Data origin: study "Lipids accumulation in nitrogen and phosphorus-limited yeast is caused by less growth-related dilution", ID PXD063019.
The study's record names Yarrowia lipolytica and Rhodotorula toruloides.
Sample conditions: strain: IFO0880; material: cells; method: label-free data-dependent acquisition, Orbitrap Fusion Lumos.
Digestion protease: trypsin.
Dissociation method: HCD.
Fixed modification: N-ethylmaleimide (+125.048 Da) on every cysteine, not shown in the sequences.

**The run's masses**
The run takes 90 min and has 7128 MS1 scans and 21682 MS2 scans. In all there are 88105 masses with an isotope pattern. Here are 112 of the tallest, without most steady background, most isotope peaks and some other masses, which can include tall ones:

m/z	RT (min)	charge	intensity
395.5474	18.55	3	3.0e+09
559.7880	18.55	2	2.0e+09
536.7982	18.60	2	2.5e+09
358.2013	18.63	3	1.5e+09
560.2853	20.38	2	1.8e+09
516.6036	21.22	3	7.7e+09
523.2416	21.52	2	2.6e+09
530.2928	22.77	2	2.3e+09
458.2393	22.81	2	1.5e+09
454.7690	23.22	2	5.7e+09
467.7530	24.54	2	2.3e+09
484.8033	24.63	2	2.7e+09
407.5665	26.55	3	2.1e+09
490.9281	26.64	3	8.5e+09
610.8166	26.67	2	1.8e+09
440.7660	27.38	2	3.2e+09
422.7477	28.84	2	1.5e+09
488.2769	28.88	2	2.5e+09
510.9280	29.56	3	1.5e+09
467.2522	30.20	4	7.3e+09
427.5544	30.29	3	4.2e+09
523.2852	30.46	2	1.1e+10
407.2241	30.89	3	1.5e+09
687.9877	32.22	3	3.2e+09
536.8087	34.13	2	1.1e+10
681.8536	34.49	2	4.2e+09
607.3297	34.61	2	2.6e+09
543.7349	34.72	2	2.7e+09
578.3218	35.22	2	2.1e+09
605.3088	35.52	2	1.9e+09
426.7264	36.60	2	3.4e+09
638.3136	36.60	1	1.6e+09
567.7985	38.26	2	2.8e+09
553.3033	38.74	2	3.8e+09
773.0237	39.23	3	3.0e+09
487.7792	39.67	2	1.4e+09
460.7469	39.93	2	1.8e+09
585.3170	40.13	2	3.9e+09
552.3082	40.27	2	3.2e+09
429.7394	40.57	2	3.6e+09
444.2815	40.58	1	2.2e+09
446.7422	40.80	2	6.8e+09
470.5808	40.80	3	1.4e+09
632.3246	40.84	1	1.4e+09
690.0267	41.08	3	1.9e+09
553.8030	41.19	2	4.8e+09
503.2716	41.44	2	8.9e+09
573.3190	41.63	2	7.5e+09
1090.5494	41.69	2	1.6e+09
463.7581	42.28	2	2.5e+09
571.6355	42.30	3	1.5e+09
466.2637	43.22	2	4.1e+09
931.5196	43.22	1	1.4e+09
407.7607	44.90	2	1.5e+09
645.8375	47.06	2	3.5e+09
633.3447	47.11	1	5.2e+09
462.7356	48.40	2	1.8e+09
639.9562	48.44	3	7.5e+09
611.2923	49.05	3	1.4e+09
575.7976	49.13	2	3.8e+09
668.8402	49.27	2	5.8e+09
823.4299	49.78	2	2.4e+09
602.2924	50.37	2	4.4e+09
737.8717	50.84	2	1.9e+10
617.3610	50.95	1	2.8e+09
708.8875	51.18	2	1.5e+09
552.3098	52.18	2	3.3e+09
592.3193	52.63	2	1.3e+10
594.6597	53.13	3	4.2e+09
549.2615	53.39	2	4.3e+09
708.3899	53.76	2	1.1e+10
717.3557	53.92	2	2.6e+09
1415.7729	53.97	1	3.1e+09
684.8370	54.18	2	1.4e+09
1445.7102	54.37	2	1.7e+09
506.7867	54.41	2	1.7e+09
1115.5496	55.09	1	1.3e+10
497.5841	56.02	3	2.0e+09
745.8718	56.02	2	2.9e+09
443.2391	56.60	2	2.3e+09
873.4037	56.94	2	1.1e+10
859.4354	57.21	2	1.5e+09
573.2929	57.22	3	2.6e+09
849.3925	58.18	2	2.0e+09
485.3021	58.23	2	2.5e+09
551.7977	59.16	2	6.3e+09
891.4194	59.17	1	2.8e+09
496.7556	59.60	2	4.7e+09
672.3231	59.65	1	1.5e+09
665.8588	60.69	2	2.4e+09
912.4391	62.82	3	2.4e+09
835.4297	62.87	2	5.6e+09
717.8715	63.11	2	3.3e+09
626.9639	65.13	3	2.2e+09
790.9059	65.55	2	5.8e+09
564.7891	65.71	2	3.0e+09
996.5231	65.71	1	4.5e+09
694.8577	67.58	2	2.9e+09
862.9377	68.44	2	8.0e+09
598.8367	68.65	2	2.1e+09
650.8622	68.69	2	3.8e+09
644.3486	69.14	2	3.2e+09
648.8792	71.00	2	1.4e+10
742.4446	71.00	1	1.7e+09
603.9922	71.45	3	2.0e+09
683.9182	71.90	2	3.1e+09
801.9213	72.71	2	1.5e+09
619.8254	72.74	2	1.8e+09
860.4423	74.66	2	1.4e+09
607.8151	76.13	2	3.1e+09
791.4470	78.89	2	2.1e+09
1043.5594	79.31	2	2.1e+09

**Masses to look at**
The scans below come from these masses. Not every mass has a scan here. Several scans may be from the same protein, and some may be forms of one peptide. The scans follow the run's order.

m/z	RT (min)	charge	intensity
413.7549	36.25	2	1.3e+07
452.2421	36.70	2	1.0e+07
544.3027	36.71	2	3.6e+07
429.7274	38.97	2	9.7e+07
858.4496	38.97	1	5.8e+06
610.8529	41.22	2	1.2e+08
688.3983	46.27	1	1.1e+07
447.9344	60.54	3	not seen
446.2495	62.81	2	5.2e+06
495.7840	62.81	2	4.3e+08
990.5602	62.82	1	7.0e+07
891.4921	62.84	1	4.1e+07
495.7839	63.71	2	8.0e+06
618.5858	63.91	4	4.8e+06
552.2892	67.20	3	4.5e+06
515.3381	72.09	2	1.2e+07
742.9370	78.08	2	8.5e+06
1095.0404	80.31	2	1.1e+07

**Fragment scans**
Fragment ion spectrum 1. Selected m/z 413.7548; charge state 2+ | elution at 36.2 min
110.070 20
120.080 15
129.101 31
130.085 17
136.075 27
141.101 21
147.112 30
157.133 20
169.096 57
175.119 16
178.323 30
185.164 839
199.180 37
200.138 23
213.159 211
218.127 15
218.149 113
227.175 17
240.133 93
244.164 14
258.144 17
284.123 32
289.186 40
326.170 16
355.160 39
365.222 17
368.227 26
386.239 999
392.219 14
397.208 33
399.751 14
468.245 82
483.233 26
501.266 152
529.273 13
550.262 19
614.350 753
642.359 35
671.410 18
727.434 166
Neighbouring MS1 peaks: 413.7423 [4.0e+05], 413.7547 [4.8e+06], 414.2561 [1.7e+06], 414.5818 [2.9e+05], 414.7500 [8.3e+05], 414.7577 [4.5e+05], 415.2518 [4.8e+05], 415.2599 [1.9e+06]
Possible identities:
  VIIDPAAK (99%)
Source protein: TATA-binding protein-associated factor mot1 (AAT19DRAFT_9017, A0A2T0AIX6)
Assignments: 147.112 [y1]; 218.149 [y2]; 289.186 [y3]; 386.239 [y4]; 501.266 [y5]; 614.350 [y6]; 727.434 [y7]; 213.159 [b2]; 129.101 [y1-H2O]; 130.085 [y1-NH3]; 200.138 [y2-H2O]; 368.227 [y4-H2O]; 185.164 [a2]; 141.101 [internal-PA-CO]; 169.096 [internal-PA]; 199.180 [internal-II-CO]; 227.175 [internal-II]; 240.133 [internal-PAA]; 284.123 [internal-DPA]; 326.170 [internal-IDP]; 355.160 [internal-DPAA]; 397.208 [internal-IDPA]

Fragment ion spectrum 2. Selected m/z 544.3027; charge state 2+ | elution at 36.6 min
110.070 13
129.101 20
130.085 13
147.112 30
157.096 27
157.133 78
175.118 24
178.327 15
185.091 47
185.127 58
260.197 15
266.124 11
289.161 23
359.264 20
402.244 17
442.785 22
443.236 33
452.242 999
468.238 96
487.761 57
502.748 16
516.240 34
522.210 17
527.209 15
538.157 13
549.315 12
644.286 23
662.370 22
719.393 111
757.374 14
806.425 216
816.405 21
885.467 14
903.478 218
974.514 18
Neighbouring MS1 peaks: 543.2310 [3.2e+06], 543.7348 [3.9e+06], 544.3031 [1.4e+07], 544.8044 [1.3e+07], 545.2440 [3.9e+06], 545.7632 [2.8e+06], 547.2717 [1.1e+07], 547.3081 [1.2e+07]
Possible identities:
  IAPSGSTDVLK (99%)
Source protein: TATA-binding protein-associated factor mot1 (AAT19DRAFT_9017, A0A2T0AIX6)
Assignments: 147.112 [y1]; 260.197 [y2]; 359.264 [y3]; 662.370 [y6]; 719.393 [y7]; 806.425 [y8]; 903.478 [y9]; 452.242 [y9++]; 974.514 [y10]; 487.761 [y10++]; 185.127 [b2]; 129.101 [y1-H2O]; 130.085 [y1-NH3]; 885.467 [y9-H2O]; 443.236 [y9-H2O++]; 157.133 [a2]; 157.096 [internal-PS-CO]; 185.091 [internal-PS]

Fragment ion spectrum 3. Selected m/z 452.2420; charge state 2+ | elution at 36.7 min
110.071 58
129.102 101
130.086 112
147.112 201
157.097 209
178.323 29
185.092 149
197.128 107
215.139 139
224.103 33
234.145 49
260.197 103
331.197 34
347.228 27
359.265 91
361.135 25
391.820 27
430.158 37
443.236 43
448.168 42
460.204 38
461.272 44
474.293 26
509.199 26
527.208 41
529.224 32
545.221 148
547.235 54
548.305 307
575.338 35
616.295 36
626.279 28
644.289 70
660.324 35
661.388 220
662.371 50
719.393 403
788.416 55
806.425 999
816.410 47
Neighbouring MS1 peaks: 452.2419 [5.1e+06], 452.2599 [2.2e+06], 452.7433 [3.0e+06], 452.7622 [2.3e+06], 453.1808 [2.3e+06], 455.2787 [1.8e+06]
Relative to scan 2, this peptide measures about 184.12 Da lighter. The two peak together, so the shorter may have broken off the longer in the ion source. The peaks in common include scan 2's y1, y2, y3, y6, y7 and y8.
Possible identities:
  PSGSTDVLK (99%)
Source protein: TATA-binding protein-associated factor mot1 (AAT19DRAFT_9017, A0A2T0AIX6)
Assignments: 147.112 [y1]; 260.197 [y2]; 359.265 [y3]; 474.293 [y4]; 575.338 [y5]; 662.371 [y6]; 719.393 [y7]; 806.425 [y8]; 185.092 [b2]; 545.221 [b6]; 644.289 [b7]; 129.102 [y1-H2O]; 130.086 [y1-NH3]; 788.416 [y8-H2O]; 224.103 [b3-H2O]; 527.208 [b6-H2O]; 626.279 [b7-H2O]; 157.097 [a2]; 616.295 [a7]; 443.236 [precursor-H2O++]; 361.135 [internal-GSTD]

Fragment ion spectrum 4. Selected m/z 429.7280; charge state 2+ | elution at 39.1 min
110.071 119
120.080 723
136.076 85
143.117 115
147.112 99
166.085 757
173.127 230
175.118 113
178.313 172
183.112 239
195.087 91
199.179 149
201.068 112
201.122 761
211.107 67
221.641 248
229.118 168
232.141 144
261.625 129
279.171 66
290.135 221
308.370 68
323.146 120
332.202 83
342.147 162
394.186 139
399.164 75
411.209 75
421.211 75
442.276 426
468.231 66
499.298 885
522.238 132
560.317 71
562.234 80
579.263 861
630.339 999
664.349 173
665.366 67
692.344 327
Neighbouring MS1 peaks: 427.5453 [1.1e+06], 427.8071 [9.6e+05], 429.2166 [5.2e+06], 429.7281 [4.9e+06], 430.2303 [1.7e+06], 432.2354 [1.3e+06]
Possible identities:
  EVMGPLGR (98%)
Source protein: BY PROTMAP: gi|472587165|gb|EMS24664.1| zinc metalloprotease [Rhodosporidium toruloides NP11] gi|647394648|emb|CDR35881.1| RHTO0S01e09296g1_1 [Rhodosporidium toruloides] (FGENESH: predicted gene_2.470, A0A0K3CA83)
Assignments: 175.118 [y1]; 232.141 [y2]; 442.276 [y4]; 221.641 [y4++]; 499.298 [y5]; 630.339 [y6]; 229.118 [b2]; 211.107 [b2-H2O]; 342.147 [b3-H2O]; 201.122 [a2]; 421.211 [precursor-NH3++]

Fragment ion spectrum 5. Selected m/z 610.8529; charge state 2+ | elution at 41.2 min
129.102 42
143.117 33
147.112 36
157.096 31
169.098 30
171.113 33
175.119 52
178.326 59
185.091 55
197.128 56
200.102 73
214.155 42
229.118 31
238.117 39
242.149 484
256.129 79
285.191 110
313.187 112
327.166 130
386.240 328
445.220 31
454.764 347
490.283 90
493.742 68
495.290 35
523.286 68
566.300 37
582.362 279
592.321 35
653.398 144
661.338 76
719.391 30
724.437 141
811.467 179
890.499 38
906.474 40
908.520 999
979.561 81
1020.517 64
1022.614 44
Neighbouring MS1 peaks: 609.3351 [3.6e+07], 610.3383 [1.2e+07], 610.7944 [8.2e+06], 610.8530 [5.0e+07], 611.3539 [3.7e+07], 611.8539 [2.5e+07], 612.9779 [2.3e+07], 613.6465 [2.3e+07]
Possible identities:
  AGIAPSAAPVPAAK (99%)
Source protein: TATA-binding protein-associated factor mot1 (AAT19DRAFT_9017, A0A2T0AIX6)
Assignments: 147.112 [y1]; 386.240 [y4]; 582.362 [y6]; 653.398 [y7]; 724.437 [y8]; 811.467 [y9]; 908.520 [y10]; 454.764 [y10++]; 979.561 [y11]; 490.283 [y11++]; 242.149 [b3]; 313.187 [b4]; 129.102 [y1-H2O]; 214.155 [a3]; 285.191 [a4]; 143.117 [internal-GI-CO]; 157.096 [internal-PS-CO]; 169.098 [internal-AP]; 171.113 [internal-GI]; 185.091 [internal-PS]; 197.128 [internal-PV]; 238.117 [internal-APS-H2O]; 256.129 [internal-APS]; 327.166 [internal-APSA]; 523.286 [internal-PSAAPV]

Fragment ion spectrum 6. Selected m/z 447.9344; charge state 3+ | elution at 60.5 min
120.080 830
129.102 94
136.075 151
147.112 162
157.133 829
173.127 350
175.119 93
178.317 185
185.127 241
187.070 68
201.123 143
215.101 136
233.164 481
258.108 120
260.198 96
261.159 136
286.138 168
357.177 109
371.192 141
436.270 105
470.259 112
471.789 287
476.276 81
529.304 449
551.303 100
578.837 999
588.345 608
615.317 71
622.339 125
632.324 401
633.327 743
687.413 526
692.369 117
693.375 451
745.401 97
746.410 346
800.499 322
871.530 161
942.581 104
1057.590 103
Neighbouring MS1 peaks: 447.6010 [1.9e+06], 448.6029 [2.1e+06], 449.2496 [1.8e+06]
Possible identities:
  AIVDAALVGLRDK as its M+1 isotope (99%)
Source protein: TATA-binding protein-associated factor mot1 (AAT19DRAFT_9017, A0A2T0AIX6)
Assignments: 147.112 [y1]; 588.345 [y5]; 687.413 [y6]; 800.499 [y7]; 871.530 [y8]; 436.270 [y8++]; 942.581 [y9]; 471.789 [y9++]; 1057.590 [y10]; 529.304 [y10++]; 578.837 [y11++]; 185.127 [b2]; 470.259 [b5]; 129.102 [y1-H2O]; 157.133 [a2]; 187.070 [internal-DA]; 215.101 [internal-VD]; 258.108 [internal-DAA]; 286.138 [internal-VDA]; 357.177 [internal-VDAA]; 371.192 [internal-DAAL]

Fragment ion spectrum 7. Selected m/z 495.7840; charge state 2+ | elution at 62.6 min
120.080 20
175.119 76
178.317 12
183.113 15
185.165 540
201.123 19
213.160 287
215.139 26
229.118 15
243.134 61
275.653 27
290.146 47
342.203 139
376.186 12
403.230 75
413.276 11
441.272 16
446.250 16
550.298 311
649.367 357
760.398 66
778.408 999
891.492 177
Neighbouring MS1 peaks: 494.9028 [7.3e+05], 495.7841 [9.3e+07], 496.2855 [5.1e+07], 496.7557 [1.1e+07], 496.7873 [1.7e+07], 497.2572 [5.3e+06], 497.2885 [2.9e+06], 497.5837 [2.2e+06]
Possible identities:
  VLEVFIDR (99%)
Source protein: BY PROTMAP: gi|472586413|gb|EMS23941.1| DnaJ family protein [Rhodosporidium toruloides NP11] gi|647397499|emb|CDR40547.1| RHTO0S05e04764g1_1 [Rhodosporidium toruloides] (FGENESH: predicted gene_6.345, A0A0K3CG62)
Assignments: 175.119 [y1]; 290.146 [y2]; 403.230 [y3]; 550.298 [y4]; 275.653 [y4++]; 649.367 [y5]; 778.408 [y6]; 891.492 [y7]; 446.250 [y7++]; 213.160 [b2]; 342.203 [b3]; 441.272 [b4]; 760.398 [y6-H2O]; 185.165 [a2]; 413.276 [a4]; 201.123 [internal-EV-CO]; 215.139 [internal-LE-CO]; 229.118 [internal-EV]; 243.134 [internal-LE]; 376.186 [internal-EVF]; 120.080 [imm F]

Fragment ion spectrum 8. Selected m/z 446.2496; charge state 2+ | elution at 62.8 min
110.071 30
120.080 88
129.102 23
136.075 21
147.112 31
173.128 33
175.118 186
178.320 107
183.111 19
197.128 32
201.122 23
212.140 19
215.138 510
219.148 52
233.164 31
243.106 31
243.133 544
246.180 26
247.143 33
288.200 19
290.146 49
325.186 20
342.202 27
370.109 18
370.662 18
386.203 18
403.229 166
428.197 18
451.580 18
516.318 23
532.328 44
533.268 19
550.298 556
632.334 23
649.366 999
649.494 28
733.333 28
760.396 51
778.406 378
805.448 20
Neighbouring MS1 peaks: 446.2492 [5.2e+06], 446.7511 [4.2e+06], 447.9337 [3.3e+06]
Compared with scan 7, the neutral mass is about 99.07 Da lighter. The two peak together, so the shorter may have broken off the longer in the ion source. The peaks in common include scan 7's y1, y2, y3, y4, y5 and y6. Moved by the same mass: that scan's b3 to 243.133 (b2 here), b4 to 342.202 (b3 here).
Possible identities:
  LEVFIDR (99%)
Source protein: BY PROTMAP: gi|472586413|gb|EMS23941.1| DnaJ family protein [Rhodosporidium toruloides NP11] gi|647397499|emb|CDR40547.1| RHTO0S05e04764g1_1 [Rhodosporidium toruloides] (FGENESH: predicted gene_6.345, A0A0K3CG62)
Assignments: 175.118 [y1]; 290.146 [y2]; 403.229 [y3]; 550.298 [y4]; 649.366 [y5]; 325.186 [y5++]; 778.406 [y6]; 243.133 [b2]; 342.202 [b3]; 386.203 [y3-NH3]; 533.268 [y4-NH3]; 632.334 [y5-NH3]; 760.396 [y6-H2O]; 215.138 [a2]; 219.148 [internal-VF-CO]; 247.143 [internal-VF]; 120.080 [imm F]

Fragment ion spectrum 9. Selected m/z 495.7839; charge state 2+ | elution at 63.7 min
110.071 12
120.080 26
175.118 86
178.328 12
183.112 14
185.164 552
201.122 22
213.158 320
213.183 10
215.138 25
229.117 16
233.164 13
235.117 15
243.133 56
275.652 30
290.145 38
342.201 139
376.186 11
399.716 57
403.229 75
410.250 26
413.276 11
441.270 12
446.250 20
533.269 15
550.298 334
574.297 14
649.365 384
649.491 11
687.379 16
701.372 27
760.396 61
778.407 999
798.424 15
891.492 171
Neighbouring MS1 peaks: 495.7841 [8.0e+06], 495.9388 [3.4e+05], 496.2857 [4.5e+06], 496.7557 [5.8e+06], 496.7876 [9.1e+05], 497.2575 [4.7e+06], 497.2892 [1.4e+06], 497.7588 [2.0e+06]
Same precursor as scan 7. Shared peaks include that scan's y2, y3, y4, y4++, y5, y6, y7 and y7++.
Possible identities:
  VLEVFIDR (99%)
Source protein: BY PROTMAP: gi|472586413|gb|EMS23941.1| DnaJ family protein [Rhodosporidium toruloides NP11] gi|647397499|emb|CDR40547.1| RHTO0S05e04764g1_1 [Rhodosporidium toruloides] (FGENESH: predicted gene_6.345, A0A0K3CG62)
Assignments: 175.118 [y1]; 290.145 [y2]; 403.229 [y3]; 550.298 [y4]; 275.652 [y4++]; 649.365 [y5]; 778.407 [y6]; 891.492 [y7]; 446.250 [y7++]; 213.158 [b2]; 342.201 [b3]; 441.270 [b4]; 533.269 [y4-NH3]; 760.396 [y6-H2O]; 185.164 [a2]; 413.276 [a4]; 201.122 [internal-EV-CO]; 215.138 [internal-LE-CO]; 229.117 [internal-EV]; 243.133 [internal-LE]; 376.186 [internal-EVF]; 120.080 [imm F]

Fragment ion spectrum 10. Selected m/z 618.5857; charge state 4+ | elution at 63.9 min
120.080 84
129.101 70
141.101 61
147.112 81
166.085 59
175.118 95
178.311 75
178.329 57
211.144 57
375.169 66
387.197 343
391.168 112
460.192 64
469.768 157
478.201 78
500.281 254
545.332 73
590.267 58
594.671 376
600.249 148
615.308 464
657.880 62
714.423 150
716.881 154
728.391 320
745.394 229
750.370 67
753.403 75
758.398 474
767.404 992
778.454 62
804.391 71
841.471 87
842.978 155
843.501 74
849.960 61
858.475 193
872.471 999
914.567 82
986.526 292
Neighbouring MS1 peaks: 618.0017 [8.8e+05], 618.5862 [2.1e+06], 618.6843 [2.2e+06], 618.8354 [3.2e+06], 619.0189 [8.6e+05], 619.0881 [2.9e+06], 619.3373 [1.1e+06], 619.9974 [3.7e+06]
Possible identities:
  IRTYTDTSGRPLATPLIDIPDR (90%)
Source protein: BY PROTMAP: gi|472580433|gb|EMS18233.1| chromatin structure-remodeling complex protein Rsc1 [Rhodosporidium toruloides NP11] gi|647395148|emb|CDR36354.1| RHTO0S02e00848g1_1 [Rhodosporidium toruloides] (FGENESH: predicted gene_1.426, A0A0K3C7U3)
Assignments: 175.118 [y1]; 387.197 [y3]; 500.281 [y4]; 615.308 [y5]; 728.391 [y6]; 841.471 [y7]; 469.768 [y8++]; 750.370 [b6]; 716.881 [b13++]; 767.404 [b14++]; 872.471 [b16++]; 986.526 [b18++]; 758.398 [b14-H2O++]; 211.144 [internal-PL]

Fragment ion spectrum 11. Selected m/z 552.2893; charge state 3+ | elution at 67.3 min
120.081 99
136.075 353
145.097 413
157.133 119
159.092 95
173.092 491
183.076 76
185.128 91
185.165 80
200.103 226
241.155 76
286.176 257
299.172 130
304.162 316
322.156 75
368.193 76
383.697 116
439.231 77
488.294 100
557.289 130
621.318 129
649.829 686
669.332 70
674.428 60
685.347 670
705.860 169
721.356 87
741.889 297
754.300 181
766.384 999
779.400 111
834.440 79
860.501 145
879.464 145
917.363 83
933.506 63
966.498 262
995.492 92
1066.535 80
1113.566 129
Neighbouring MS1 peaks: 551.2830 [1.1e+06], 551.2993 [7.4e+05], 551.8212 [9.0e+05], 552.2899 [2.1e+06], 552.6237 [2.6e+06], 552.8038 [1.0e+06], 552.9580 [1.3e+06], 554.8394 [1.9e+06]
Possible identities:
  TALAGGAFSLPHLDER (99%)
Source protein: BY PROTMAP: gi|472586413|gb|EMS23941.1| DnaJ family protein [Rhodosporidium toruloides NP11] gi|647397499|emb|CDR40547.1| RHTO0S05e04764g1_1 [Rhodosporidium toruloides] (FGENESH: predicted gene_6.345, A0A0K3CG62)
Assignments: 304.162 [y2]; 669.332 [y5]; 766.384 [y6]; 383.697 [y6++]; 879.464 [y7]; 966.498 [y8]; 1113.566 [y9]; 557.289 [y9++]; 621.318 [y11++]; 649.829 [y12++]; 685.347 [y13++]; 741.889 [y14++]; 173.092 [b2]; 286.176 [b3]; 145.097 [a2]; 157.133 [internal-AL-CO]; 185.128 [internal-AL]; 299.172 [internal-LAGG]; 120.081 [imm F]

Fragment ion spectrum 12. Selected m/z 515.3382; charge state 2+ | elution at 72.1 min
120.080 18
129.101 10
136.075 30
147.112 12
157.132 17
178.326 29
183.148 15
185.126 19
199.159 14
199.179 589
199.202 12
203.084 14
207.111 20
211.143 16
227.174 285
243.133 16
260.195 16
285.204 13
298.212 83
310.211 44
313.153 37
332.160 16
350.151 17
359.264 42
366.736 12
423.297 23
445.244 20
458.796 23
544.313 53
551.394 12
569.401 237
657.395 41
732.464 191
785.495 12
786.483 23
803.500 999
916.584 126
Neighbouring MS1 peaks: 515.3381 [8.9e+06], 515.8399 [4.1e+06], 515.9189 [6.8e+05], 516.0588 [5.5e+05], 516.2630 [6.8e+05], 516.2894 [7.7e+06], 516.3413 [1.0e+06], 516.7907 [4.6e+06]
Possible identities:
  LLAYPIVLK (98%)
Source protein: TATA-binding protein-associated factor mot1 (AAT19DRAFT_9017, A0A2T0AIX6)
Assignments: 147.112 [y1]; 260.195 [y2]; 359.264 [y3]; 569.401 [y5]; 285.204 [y5++]; 732.464 [y6]; 366.736 [y6++]; 803.500 [y7]; 916.584 [y8]; 458.796 [y8++]; 227.174 [b2]; 298.212 [b3]; 129.101 [y1-H2O]; 199.179 [a2]; 157.132 [internal-LA-CO]; 183.148 [internal-PI-CO]; 185.126 [internal-LA]; 211.143 [internal-PI]; 310.211 [internal-PIV]; 332.160 [internal-AYP]; 423.297 [internal-PIVL]; 445.244 [internal-LAYP]; 136.075 [imm Y]

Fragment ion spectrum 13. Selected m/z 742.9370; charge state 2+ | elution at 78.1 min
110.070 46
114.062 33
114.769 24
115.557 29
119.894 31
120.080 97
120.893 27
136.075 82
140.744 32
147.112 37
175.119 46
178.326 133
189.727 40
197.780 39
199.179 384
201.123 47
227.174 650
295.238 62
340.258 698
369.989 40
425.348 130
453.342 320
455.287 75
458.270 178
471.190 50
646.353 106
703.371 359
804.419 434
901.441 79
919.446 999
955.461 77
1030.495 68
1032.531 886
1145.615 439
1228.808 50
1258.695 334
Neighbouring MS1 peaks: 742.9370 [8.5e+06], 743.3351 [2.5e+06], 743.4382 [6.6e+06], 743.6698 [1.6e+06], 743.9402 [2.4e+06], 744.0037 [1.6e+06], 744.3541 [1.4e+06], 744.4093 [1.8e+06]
Possible identities:
  LILLLDTGSTPSVR (99%)
Source protein: TATA-binding protein-associated factor mot1 (AAT19DRAFT_9017, A0A2T0AIX6)
Assignments: 175.119 [y1]; 458.270 [y4]; 646.353 [y6]; 703.371 [y7]; 804.419 [y8]; 919.446 [y9]; 1032.531 [y10]; 1145.615 [y11]; 1258.695 [y12]; 227.174 [b2]; 340.258 [b3]; 453.342 [b4]; 901.441 [y9-H2O]; 199.179 [a2]; 425.348 [a4]; 455.287 [internal-LLLD]

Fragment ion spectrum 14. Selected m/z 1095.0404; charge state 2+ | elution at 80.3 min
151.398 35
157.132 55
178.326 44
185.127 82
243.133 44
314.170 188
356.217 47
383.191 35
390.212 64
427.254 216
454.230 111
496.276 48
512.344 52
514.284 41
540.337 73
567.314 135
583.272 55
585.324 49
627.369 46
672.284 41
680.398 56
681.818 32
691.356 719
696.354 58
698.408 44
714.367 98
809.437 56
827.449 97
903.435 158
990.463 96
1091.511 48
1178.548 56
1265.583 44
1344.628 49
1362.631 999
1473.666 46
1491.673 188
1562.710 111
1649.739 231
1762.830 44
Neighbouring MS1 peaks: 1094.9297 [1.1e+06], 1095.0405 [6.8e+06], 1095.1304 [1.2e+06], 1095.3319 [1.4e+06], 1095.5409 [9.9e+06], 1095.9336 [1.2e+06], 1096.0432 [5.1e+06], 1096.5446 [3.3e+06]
Possible identities:
  ALELLSAEPSSTSPDPGFGWK (99%)
Source protein: FGENESH: predicted gene_12.311 protein (FGENESH: predicted gene_12.311, A0A0K3CPB1)
Assignments: 390.212 [y3]; 691.356 [y6]; 903.435 [y8]; 990.463 [y9]; 1091.511 [y10]; 1178.548 [y11]; 1265.583 [y12]; 1362.631 [y13]; 681.818 [y13++]; 1491.673 [y14]; 1562.710 [y15]; 1649.739 [y16]; 1762.830 [y17]; 185.127 [b2]; 314.170 [b3]; 427.254 [b4]; 540.337 [b5]; 627.369 [b6]; 698.408 [b7]; 827.449 [b8]; 1344.628 [y13-H2O]; 1473.666 [y14-H2O]; 680.398 [b7-H2O]; 809.437 [b8-H2O]; 157.132 [a2]; 512.344 [a5]; 243.133 [internal-LE]; 356.217 [internal-LEL]

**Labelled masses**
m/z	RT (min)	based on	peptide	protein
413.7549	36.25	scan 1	VIIDPAAK	TATA-binding protein-associated factor mot1 (A0A2T0AIX6)
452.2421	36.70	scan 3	PSGSTDVLK	TATA-binding protein-associated factor mot1 (A0A2T0AIX6)
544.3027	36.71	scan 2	IAPSGSTDVLK	TATA-binding protein-associated factor mot1 (A0A2T0AIX6)
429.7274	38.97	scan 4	EVMGPLGR	BY PROTMAP: gi|472587165|gb|EMS24664.1| zinc metalloprotease [Rhodosporidium toruloides NP11] gi|647394648|emb|CDR35881.1| RHTO0S01e09296g1_1 [Rhodosporidium toruloides] (A0A0K3CA83)
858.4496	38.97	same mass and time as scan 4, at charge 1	EVMGPLGR	BY PROTMAP: gi|472587165|gb|EMS24664.1| zinc metalloprotease [Rhodosporidium toruloides NP11] gi|647394648|emb|CDR35881.1| RHTO0S01e09296g1_1 [Rhodosporidium toruloides] (A0A0K3CA83)
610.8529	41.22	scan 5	AGIAPSAAPVPAAK	TATA-binding protein-associated factor mot1 (A0A2T0AIX6)
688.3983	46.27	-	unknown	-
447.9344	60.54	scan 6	AIVDAALVGLRDK as its M+1 isotope	TATA-binding protein-associated factor mot1 (A0A2T0AIX6)
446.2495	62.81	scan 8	LEVFIDR	BY PROTMAP: gi|472586413|gb|EMS23941.1| DnaJ family protein [Rhodosporidium toruloides NP11] gi|647397499|emb|CDR40547.1| RHTO0S05e04764g1_1 [Rhodosporidium toruloides] (A0A0K3CG62)
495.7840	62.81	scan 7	VLEVFIDR	BY PROTMAP: gi|472586413|gb|EMS23941.1| DnaJ family protein [Rhodosporidium toruloides NP11] gi|647397499|emb|CDR40547.1| RHTO0S05e04764g1_1 [Rhodosporidium toruloides] (A0A0K3CG62)
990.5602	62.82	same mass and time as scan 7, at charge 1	VLEVFIDR	BY PROTMAP: gi|472586413|gb|EMS23941.1| DnaJ family protein [Rhodosporidium toruloides NP11] gi|647397499|emb|CDR40547.1| RHTO0S05e04764g1_1 [Rhodosporidium toruloides] (A0A0K3CG62)
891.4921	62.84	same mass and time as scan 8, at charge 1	LEVFIDR	BY PROTMAP: gi|472586413|gb|EMS23941.1| DnaJ family protein [Rhodosporidium toruloides NP11] gi|647397499|emb|CDR40547.1| RHTO0S05e04764g1_1 [Rhodosporidium toruloides] (A0A0K3CG62)
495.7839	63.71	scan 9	VLEVFIDR	BY PROTMAP: gi|472586413|gb|EMS23941.1| DnaJ family protein [Rhodosporidium toruloides NP11] gi|647397499|emb|CDR40547.1| RHTO0S05e04764g1_1 [Rhodosporidium toruloides] (A0A0K3CG62)
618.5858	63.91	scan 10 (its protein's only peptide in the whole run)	IRTYTDTSGRPLATPLIDIPDR	BY PROTMAP: gi|472580433|gb|EMS18233.1| chromatin structure-remodeling complex protein Rsc1 [Rhodosporidium toruloides NP11] gi|647395148|emb|CDR36354.1| RHTO0S02e00848g1_1 [Rhodosporidium toruloides] (A0A0K3C7U3) (rests on one peptide)
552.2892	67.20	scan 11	TALAGGAFSLPHLDER	BY PROTMAP: gi|472586413|gb|EMS23941.1| DnaJ family protein [Rhodosporidium toruloides NP11] gi|647397499|emb|CDR40547.1| RHTO0S05e04764g1_1 [Rhodosporidium toruloides] (A0A0K3CG62)
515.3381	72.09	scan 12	LLAYPIVLK	TATA-binding protein-associated factor mot1 (A0A2T0AIX6)
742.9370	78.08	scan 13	LILLLDTGSTPSVR	TATA-binding protein-associated factor mot1 (A0A2T0AIX6)
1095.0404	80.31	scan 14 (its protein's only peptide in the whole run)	ALELLSAEPSSTSPDPGFGWK	FGENESH: predicted gene_12.311 protein (A0A0K3CPB1) (rests on one peptide)

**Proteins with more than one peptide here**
- Scans 1, 2, 3, 5, 6, 12 and 13: 7 peptides of TATA-binding protein-associated factor mot1 (AAT19DRAFT_9017, A0A2T0AIX6). These scans cover residues 9-22, 338-351, 385-392, 592-615 and 674-682 of its 1973 residues.
- Scans 7, 8, 9 and 11: 3 peptides of BY PROTMAP: gi|472586413|gb|EMS23941.1| DnaJ family protein [Rhodosporidium toruloides NP11] gi|647397499|emb|CDR40547.1| RHTO0S05e04764g1_1 [Rhodosporidium toruloides] (FGENESH: predicted gene_6.345, A0A0K3CG62). These scans cover residues 214-221 and 275-290 of its 410 residues.